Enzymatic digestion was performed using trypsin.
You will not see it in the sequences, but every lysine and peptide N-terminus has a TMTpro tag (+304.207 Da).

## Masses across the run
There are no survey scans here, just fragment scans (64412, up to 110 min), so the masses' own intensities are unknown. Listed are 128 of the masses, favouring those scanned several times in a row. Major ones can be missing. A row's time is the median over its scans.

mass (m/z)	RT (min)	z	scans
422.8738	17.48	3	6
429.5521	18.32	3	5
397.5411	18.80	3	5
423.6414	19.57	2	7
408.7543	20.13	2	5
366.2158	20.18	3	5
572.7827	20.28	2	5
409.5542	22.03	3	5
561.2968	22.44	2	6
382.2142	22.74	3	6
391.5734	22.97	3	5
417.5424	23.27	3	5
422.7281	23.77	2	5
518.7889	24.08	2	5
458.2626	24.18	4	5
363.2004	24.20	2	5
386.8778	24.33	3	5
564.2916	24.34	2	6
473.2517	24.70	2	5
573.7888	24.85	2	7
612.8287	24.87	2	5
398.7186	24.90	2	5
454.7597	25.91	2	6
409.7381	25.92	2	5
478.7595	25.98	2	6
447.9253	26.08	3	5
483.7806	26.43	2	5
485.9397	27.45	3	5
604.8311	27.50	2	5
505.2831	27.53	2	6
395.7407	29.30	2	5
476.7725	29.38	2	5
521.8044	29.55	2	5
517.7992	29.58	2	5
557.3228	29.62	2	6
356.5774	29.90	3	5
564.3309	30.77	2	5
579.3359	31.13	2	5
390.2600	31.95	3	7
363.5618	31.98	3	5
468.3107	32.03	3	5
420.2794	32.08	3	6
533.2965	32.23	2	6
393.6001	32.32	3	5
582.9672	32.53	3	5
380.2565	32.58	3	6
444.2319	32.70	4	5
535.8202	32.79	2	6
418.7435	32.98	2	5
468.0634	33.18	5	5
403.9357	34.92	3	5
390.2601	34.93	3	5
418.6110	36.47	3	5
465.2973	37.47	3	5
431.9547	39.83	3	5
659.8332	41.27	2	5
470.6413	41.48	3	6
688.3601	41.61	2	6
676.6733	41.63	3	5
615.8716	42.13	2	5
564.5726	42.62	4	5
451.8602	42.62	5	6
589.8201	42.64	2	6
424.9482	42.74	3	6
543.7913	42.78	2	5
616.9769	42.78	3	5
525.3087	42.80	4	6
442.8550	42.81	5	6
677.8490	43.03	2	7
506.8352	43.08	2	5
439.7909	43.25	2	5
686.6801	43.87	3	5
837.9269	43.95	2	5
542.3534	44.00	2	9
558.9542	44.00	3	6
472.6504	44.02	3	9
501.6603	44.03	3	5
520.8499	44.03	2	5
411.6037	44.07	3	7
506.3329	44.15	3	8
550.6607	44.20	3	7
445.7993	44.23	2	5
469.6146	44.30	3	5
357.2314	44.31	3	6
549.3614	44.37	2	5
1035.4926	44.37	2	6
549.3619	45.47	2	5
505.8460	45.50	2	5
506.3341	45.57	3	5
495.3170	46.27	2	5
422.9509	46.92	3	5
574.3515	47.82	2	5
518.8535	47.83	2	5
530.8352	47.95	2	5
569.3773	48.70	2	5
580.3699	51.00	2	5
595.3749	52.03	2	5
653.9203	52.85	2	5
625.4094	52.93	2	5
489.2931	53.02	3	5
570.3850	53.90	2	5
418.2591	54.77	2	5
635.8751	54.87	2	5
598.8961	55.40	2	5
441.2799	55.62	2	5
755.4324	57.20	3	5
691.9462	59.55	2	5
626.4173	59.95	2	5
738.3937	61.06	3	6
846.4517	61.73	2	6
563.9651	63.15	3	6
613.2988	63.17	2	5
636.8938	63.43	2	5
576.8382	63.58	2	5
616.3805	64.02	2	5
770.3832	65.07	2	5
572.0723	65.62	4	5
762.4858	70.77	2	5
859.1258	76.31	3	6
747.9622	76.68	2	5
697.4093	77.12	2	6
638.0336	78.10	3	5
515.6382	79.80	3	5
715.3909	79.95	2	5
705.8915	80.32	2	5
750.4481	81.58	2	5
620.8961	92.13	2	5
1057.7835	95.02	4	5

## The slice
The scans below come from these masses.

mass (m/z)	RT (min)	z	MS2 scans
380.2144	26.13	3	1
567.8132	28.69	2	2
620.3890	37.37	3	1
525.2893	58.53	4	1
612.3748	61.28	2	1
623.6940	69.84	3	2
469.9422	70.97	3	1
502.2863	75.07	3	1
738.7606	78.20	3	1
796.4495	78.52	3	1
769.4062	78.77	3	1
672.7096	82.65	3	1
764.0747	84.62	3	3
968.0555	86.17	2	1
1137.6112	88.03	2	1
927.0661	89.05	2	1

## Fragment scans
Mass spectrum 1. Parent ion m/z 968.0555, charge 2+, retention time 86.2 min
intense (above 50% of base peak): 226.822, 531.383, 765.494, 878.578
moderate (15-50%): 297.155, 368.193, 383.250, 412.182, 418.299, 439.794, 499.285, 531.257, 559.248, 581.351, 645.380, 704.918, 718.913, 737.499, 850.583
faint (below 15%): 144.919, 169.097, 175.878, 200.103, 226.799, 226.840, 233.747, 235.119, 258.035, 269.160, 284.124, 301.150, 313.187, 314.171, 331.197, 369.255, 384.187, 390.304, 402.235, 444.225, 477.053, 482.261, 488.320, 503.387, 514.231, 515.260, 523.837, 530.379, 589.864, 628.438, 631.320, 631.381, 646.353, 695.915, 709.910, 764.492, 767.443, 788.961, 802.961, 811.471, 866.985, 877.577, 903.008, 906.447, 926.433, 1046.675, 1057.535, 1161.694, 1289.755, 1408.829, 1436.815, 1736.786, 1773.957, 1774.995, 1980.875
Fragment assignments:
169.097	int(PA)
200.103	int(AQ)
235.119	int(PH)
284.124	int(PAD)
297.155	int(PAQ)
313.187	y3-H2O
314.171	y3-NH3
331.197	y3
368.193	int(PAQA)
390.304	a1
402.235	y4
412.182	int(PADQ)
418.299	b1
444.225	int(QFPA)
482.261	y5-NH3
499.285	y5
503.387	a2
523.837	b7^2+
531.383	b2
559.248	int(PADQF)
581.351	b8^2+
628.438	b3
631.320	int(PHIPAD)
645.380	b9^2+
646.353	y6
709.910	b10-H2O^2+
718.913	b10^2+
737.499	a4
765.494	b4
767.443	b11^2+
802.961	b12^2+
850.583	a5
866.985	b13^2+
878.578	b5
1046.675	b7
1057.535	y10
1161.694	b8
1289.755	b9
1408.829	a10
1436.815	b10
Top candidate: LLPHIPADQFPAQAL
Conf.: 99%

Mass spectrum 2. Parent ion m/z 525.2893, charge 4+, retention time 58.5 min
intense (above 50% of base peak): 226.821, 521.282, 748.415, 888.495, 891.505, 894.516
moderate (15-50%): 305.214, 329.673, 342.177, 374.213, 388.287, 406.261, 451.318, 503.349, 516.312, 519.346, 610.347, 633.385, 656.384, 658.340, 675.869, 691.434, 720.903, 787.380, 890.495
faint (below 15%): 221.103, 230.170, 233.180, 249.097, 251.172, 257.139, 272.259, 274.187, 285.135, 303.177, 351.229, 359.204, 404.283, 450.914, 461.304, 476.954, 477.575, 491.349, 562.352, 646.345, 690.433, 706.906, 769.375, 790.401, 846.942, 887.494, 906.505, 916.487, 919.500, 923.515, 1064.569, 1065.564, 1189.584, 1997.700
Fragment assignments:
257.139	int(HF-CO)
285.135	int(HF)
303.177	y2
305.214	tag ion
329.673	y5^2+
374.213	y3
406.261	b1
450.914	y8^3+
491.349	a2
519.346	b2
521.282	y4
562.352	int(KE)
610.347	y7^2+
633.385	b3
656.384	b6^2+
658.340	y5
675.869	y8^2+
720.903	b7^2+
748.415	b4
769.375	y6-H2O
787.380	y6
790.401	y10^2+
846.942	y11^2+
Top candidate: TLNDMKEHFAQR
Conf.: 99%

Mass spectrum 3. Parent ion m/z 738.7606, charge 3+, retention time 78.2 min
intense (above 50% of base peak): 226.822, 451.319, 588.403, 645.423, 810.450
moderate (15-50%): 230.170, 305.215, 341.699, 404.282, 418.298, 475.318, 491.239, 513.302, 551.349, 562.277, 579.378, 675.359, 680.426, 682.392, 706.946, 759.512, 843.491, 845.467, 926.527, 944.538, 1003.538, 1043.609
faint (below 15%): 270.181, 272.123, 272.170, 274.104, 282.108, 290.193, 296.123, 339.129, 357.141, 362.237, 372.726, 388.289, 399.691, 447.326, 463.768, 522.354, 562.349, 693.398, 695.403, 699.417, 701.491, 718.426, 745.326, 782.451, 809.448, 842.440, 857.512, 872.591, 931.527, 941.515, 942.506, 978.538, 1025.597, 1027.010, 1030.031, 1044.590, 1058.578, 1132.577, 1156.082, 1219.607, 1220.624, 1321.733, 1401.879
Fragment assignments:
270.181	int(VLG)
290.193	y2^2+
305.215	tag ion
357.141	int(GPN(deam)S)
362.237	b1
447.326	a2
451.319	y1
475.318	b2
562.349	y2-NH3
579.378	y2
588.403	b3
645.423	b4
680.426	y3
843.491	y4
857.512	b6
926.527	b7-H2O
944.538	b7
1025.597	b8-H2O
1043.609	b8
1058.578	y7
Top candidate: GILGPN(deam)SVLGASYTQK
Conf.: 98%

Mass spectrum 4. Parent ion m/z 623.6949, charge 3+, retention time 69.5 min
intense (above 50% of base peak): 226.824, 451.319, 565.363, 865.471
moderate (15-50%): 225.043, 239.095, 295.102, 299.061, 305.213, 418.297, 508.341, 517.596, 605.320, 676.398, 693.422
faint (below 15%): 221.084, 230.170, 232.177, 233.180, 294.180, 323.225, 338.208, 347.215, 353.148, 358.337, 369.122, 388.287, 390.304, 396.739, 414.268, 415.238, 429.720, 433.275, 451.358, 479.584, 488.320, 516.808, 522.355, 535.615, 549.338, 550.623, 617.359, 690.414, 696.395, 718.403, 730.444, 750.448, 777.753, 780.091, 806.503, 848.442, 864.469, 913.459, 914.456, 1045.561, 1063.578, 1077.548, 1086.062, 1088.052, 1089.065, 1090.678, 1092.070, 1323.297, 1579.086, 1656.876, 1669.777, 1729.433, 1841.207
Fragment assignments:
305.213	tag ion
347.215	y3^2+
390.304	a1
418.297	b1
451.319	y1
565.363	b2
676.398	b3-NH3
693.422	b3
750.448	b4
806.503	y4
848.442	b5-NH3
865.471	b5
1045.561	b7-H2O
1063.578	b7
Top candidate: LFQGDPTLQNK
Conf.: 99%

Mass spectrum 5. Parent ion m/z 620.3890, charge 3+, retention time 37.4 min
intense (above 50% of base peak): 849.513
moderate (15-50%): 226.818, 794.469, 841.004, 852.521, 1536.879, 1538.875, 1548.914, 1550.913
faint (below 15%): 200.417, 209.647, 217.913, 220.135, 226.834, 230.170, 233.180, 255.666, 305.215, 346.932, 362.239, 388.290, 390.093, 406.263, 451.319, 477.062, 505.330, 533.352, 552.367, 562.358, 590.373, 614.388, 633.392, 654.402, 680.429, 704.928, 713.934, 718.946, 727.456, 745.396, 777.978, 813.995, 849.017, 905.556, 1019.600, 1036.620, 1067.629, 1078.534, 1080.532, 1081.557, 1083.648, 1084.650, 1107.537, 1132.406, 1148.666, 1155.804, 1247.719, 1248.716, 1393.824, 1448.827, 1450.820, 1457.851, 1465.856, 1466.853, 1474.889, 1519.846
Fragment assignments:
305.215	tag ion
406.263	b1
451.319	y1
505.330	b2
533.352	b4^2+
552.367	y2
590.373	b5^2+
614.388	precursor-H2O^3+
633.392	b3
654.402	b6^2+
680.429	y3
704.928	b7^2+
718.946	y7-NH3^2+
727.456	y7^2+
794.469	y4
Top candidate: TVQKNQTK
Conf.: 99%

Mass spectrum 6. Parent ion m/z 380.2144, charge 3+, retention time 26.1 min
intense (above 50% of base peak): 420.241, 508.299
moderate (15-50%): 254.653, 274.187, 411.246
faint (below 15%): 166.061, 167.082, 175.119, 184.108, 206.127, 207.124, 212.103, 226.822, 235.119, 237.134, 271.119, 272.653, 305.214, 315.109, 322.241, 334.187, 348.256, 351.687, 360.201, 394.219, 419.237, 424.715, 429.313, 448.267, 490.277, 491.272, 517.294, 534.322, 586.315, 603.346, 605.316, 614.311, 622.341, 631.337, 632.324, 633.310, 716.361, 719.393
Fragment assignments:
175.119	y1
184.108	int(PN-CO)
206.127	y3^2+
207.124	int(PH-CO)
212.103	int(PN)
235.119	int(PH)
237.134	int(HV)
254.653	y4^2+
274.187	y2
305.214	tag ion
334.187	int(PHV)
351.687	y6-NH3^2+
360.201	y6^2+
394.219	y3-NH3
411.246	y3
420.241	b1
424.715	b5-NH3^2+
491.272	y4-NH3
508.299	y4
517.294	b2
603.346	a3
605.316	y5-NH3
614.311	b3-NH3
622.341	y5
631.337	b3
719.393	y6
Top candidate: DPNPHVR
Conf.: 99%

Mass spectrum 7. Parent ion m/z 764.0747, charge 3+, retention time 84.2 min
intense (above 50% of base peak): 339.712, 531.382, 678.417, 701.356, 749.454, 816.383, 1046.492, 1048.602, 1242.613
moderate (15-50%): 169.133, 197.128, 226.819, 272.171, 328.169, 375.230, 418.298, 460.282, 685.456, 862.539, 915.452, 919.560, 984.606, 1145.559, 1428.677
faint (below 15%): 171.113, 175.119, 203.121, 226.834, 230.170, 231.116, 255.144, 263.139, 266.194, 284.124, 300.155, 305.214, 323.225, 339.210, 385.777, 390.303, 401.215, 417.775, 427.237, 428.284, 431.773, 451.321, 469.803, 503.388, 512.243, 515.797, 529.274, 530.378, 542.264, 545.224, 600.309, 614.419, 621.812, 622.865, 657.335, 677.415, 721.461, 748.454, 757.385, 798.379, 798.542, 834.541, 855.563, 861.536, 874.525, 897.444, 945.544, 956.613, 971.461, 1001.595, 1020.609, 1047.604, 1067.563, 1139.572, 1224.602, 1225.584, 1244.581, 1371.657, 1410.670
Fragment assignments:
169.133	int(PV-CO)
171.113	int(IG)
175.119	y1
197.128	int(PV)
203.121	int(VM-CO)
231.116	int(VM)
255.144	y2-NH3
272.171	y2
284.124	int(GEP)
300.155	int(IGE)
305.214	tag ion
328.169	int(PVM)
390.303	a1
401.215	y3
418.298	b1
427.237	int(PVMV)
503.388	a2
512.243	y4-NH3
529.274	y4
531.382	b2
542.264	int(PVMVD)
600.309	y5
614.419	b3-CH4SO
621.812	y11^2+
678.417	b3
685.456	b4-CH4SO
701.356	y6
721.461	a4
749.454	b4
798.379	y7-H2O
798.542	b5-CH4SO
816.383	y7
834.541	a5
855.563	b6-CH4SO
862.539	b5
897.444	y8-H2O
915.452	y8
919.560	b6
984.606	b7-CH4SO
1020.609	a7
1046.492	y9
1048.602	b7
1145.559	y10
1224.602	y11-H2O
1225.584	y11-NH3
1242.613	y11
1371.657	y12
1410.670	y13-H2O
1428.677	y13
Top candidate: LLM(ox)AIGEPVMVDTAQEPR
Conf.: 99%

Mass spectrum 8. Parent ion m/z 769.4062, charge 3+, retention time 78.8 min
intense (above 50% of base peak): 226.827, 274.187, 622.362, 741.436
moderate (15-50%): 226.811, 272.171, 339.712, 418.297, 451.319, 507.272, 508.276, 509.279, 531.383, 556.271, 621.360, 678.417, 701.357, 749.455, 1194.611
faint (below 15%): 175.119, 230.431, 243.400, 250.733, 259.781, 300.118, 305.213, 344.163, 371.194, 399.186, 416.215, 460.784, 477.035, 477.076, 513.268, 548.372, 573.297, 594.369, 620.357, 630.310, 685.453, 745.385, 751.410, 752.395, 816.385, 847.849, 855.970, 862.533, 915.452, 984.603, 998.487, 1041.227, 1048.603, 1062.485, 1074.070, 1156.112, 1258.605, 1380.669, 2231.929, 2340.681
Relative to scan 7, this peptide measures about 15.99 Da heavier. Shared peaks include scan 7's b4, b5, b7, y1, y2, y6, y7 and y8. Moved by the same mass: scan 7's y9 to 1062.485, y11 to 1258.605.
Fragment assignments:
175.119	y1
272.171	y2
305.213	tag ion
344.163	int(PVM(ox))
371.194	int(AIGE)
418.297	b1
531.383	b2
630.310	y17^3+
678.417	b3
685.453	b4-CH4SO
701.357	y6
749.455	b4
816.385	y7
862.533	b5
915.452	y8
984.603	b7-CH4SO
998.487	y9-CH4SO
1048.603	b7
1062.485	y9
1194.611	y11-CH4SO
1258.605	y11
1380.669	y13-CH4SO
Top candidate: LLM(ox)AIGEPVM(ox)VDTAQEPR
Conf.: 99%

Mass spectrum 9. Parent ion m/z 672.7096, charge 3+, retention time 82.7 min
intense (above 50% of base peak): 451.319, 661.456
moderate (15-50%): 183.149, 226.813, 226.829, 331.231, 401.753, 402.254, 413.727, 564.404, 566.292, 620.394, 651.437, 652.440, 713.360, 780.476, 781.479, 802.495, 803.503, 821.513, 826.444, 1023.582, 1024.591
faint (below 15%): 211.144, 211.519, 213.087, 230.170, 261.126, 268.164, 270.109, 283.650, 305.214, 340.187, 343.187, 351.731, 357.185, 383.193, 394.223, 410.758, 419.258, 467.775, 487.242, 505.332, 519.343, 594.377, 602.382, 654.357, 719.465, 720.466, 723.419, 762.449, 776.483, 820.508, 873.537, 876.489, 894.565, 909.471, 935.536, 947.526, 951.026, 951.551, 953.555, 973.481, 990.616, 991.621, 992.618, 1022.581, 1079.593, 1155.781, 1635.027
Fragment assignments:
268.164	int(LGP)
270.109	int(GPD)
305.214	tag ion
331.231	y3^2+
383.193	int(LGPD)
419.258	b1
451.319	y1
564.404	y2
566.292	b2
661.456	y3
713.360	b3
762.449	b4-CH4SO
776.483	y4
826.444	b4
873.537	y5
973.481	b5
1079.593	b7-CH4SO
Top candidate: NM(ox)FLM(ox)LGPDPLK
Conf.: 99%

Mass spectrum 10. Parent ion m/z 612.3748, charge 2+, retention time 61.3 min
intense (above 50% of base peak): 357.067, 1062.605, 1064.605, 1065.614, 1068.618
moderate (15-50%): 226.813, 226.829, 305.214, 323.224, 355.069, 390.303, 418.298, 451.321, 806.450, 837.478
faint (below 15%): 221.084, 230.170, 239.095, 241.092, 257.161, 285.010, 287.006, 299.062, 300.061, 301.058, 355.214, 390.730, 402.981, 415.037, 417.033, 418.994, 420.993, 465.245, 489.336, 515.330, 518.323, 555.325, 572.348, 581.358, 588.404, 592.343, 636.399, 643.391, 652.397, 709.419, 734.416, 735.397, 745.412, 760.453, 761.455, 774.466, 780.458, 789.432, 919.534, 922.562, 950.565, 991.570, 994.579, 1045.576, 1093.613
Fragment assignments:
257.161	y2-NH3
305.214	tag ion
390.303	a1
418.298	b1
515.330	y5
555.325	y6-NH3
572.348	y6
581.358	b2
643.391	y7
652.397	b3
709.419	b4
780.458	b5
789.432	y8-NH3
806.450	y8
837.478	b6
922.562	a7
950.565	b7
Top candidate: LYAGAGIVR
Conf.: 99%

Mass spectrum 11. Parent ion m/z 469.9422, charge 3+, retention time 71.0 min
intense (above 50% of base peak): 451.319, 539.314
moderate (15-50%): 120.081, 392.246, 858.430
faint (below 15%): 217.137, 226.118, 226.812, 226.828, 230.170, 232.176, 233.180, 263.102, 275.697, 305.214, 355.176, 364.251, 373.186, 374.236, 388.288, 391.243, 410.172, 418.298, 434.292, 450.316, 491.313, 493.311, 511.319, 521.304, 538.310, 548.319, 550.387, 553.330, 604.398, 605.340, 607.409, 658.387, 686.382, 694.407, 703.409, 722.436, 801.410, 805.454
Fragment assignments:
120.081	immonium F
263.102	int(FD)
275.697	y2^2+
305.214	tag ion
364.251	a1
392.246	b1
410.172	int(FFD)
434.292	y1-NH3
451.319	y1
511.319	a2
521.304	b2-H2O
539.314	b2
550.387	y2
607.409	y3
658.387	a3
686.382	b3
722.436	y4
801.410	b4
858.430	b5
Top candidate: SFFDGVK
Conf.: 99%
Probable second peptide in the scan: SVITVGPYLR, charge 3, m/z 470.29; its peaks: b2 491.313, y4 548.319, b3 604.398, y5 605.340, y7 805.454

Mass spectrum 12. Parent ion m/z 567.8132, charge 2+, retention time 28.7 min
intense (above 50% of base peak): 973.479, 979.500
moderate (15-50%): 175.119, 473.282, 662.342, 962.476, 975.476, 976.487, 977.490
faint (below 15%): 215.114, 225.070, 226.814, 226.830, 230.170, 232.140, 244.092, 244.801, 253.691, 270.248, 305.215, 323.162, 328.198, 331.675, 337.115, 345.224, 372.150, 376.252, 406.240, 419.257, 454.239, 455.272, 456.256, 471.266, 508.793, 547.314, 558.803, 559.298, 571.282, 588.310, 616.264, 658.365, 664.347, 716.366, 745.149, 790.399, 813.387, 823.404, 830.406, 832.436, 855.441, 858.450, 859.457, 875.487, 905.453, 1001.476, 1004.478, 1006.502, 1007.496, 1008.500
Fragment assignments:
175.119	y1
215.114	y2-NH3
232.140	y2
305.215	tag ion
328.198	y3-NH3
345.224	y3
372.150	int(QDQ)
419.257	b1
455.272	y4-H2O
456.256	y4-NH3
473.282	y4
547.314	b2
558.803	precursor-H2O^2+
559.298	precursor-NH3^2+
571.282	y5-NH3
588.310	y5
662.342	b3
716.366	y6
790.399	b4
Top candidate: NQDQLGR
Conf.: 99%

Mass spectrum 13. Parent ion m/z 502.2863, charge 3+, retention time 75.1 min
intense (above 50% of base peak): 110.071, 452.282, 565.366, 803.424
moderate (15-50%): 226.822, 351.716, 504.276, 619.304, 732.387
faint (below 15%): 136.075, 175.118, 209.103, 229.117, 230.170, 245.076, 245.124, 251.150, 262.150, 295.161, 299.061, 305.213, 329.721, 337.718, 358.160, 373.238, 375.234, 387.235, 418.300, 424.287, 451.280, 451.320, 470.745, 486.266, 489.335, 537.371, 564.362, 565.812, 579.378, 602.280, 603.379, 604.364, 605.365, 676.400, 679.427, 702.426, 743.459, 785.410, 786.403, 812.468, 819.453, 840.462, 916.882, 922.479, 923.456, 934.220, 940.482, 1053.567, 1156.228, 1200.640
Fragment assignments:
110.071	immonium H
175.118	y1
209.103	int(HA)
229.117	int(LD)
245.076	int(DE)
245.124	y2-NH3
251.150	int(IH)
262.150	y2
305.213	tag ion
351.716	b3^2+
358.160	int(LDE)
375.234	y3
387.235	b4^2+
424.287	a1
452.282	b1
470.745	y8^2+
486.266	y4-H2O
504.276	y4
537.371	a2
565.366	b2
565.812	b7^2+
602.280	y5-NH3
619.304	y5
702.426	b3
732.387	y6
785.410	y7-H2O
786.403	y7-NH3
803.424	y7
922.479	y8-H2O
923.456	y8-NH3
940.482	y8
1053.567	y9
Top candidate: FIHALDELSR
Conf.: 99%

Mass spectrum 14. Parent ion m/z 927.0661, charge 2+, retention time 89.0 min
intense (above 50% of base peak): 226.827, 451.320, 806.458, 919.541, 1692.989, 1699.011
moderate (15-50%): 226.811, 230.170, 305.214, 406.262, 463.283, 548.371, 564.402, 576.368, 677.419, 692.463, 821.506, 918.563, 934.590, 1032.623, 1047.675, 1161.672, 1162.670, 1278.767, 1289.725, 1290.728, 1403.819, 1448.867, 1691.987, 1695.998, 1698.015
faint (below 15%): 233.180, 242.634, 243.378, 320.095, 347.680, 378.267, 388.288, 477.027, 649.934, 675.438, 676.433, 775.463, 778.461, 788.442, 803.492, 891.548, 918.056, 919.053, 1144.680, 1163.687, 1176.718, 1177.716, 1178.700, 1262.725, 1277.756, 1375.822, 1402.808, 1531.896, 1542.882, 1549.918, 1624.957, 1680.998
Fragment assignments:
305.214	tag ion
378.267	a1
406.262	b1
451.320	y1
463.283	b2
548.371	a3
564.402	y2
576.368	b3
675.438	y3-NH3
677.419	b4
692.463	y3
778.461	a5
788.442	b5-H2O
803.492	y4-H2O
806.458	b5
821.506	y4
891.548	a6
918.056	precursor-H2O^2+
919.541	b6
934.590	y5
1032.623	b7
1047.675	y6
1161.672	b8
1162.670	b8 M+1
1176.718	y7
1277.756	y8
1289.725	b9
1290.728	b9 M+1
1402.808	b10
Top candidate: TGITELLEQIK
Conf.: 99%

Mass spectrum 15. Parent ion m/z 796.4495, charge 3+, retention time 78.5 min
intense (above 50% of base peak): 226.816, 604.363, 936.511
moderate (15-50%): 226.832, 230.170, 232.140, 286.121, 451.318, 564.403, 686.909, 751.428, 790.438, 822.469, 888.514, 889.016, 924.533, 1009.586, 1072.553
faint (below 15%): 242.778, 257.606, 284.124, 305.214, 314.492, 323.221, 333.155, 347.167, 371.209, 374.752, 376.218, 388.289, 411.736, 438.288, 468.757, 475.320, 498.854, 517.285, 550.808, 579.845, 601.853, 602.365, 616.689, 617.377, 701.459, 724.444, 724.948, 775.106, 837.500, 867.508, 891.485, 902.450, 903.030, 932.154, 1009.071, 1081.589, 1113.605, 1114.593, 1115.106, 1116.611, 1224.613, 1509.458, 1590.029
Fragment assignments:
232.140	y2
305.214	tag ion
347.167	y3
438.288	b5^2+
601.853	b8^2+
686.909	b10^2+
790.438	precursor-H2O^3+
867.508	b13^2+
902.450	y8
903.030	b14^2+
1072.553	y10
Top candidate: RSTILPETIGLTFAVHN(deam)GR
Conf.: 90%

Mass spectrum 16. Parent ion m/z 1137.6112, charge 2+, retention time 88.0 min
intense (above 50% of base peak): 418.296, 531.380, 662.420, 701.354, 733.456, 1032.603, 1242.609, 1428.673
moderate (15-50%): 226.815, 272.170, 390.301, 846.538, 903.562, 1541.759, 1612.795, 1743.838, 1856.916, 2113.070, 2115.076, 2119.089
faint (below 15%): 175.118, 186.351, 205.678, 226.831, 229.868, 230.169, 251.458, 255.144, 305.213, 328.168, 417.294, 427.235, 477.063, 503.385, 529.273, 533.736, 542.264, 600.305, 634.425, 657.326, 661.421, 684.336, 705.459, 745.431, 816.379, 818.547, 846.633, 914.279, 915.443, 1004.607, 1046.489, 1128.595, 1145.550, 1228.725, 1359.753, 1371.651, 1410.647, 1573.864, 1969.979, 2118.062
Relative to scan 7, the neutral mass is about 15.99 Da lighter. Shared peaks include scan 7's y6, y7, y8, y9, y10, y11, y12 and y13. Shifted by that mass: scan 7's b3 to 662.420, b4 to 733.456, b5 to 846.538, b6 to 903.562, b7 to 1032.603.
Fragment assignments:
175.118	y1
255.144	y2-NH3
272.170	y2
305.213	tag ion
328.168	int(PVM)
390.301	a1
418.296	b1
427.235	int(PVMV)
503.385	a2
529.273	y4
531.380	b2
542.264	int(PVMVD)
600.305	y5
634.425	a3
662.420	b3
701.354	y6
705.459	a4
733.456	b4
816.379	y7
818.547	a5
846.538	b5
903.562	b6
915.443	y8
1004.607	a7
1032.603	b7
1046.489	y9
1128.595	precursor-H2O^2+
1145.550	y10
1228.725	b9
1242.609	y11
1359.753	b10
1371.651	y12
1428.673	y13
1541.759	y14
1573.864	b12
1612.795	y15
1743.838	y16
1856.916	y17
Top candidate: LLMAIGEPVMVDTAQEPR
Conf.: 99%

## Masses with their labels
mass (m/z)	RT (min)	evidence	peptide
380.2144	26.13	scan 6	DPNPHVR
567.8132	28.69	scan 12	NQDQLGR
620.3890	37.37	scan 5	TVQKNQTK
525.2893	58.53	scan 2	TLNDMKEHFAQR
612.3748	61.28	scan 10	LYAGAGIVR
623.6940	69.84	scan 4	LFQGDPTLQNK
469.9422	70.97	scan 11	SFFDGVK
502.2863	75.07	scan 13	FIHALDELSR
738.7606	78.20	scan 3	GILGPN(deam)SVLGASYTQK
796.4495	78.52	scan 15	RSTILPETIGLTFAVHN(deam)GR
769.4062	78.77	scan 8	LLM(ox)AIGEPVM(ox)VDTAQEPR
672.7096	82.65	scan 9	NM(ox)FLM(ox)LGPDPLK
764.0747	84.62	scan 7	LLM(ox)AIGEPVMVDTAQEPR
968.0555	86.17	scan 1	LLPHIPADQFPAQAL
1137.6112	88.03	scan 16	LLMAIGEPVMVDTAQEPR
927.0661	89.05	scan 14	TGITELLEQIK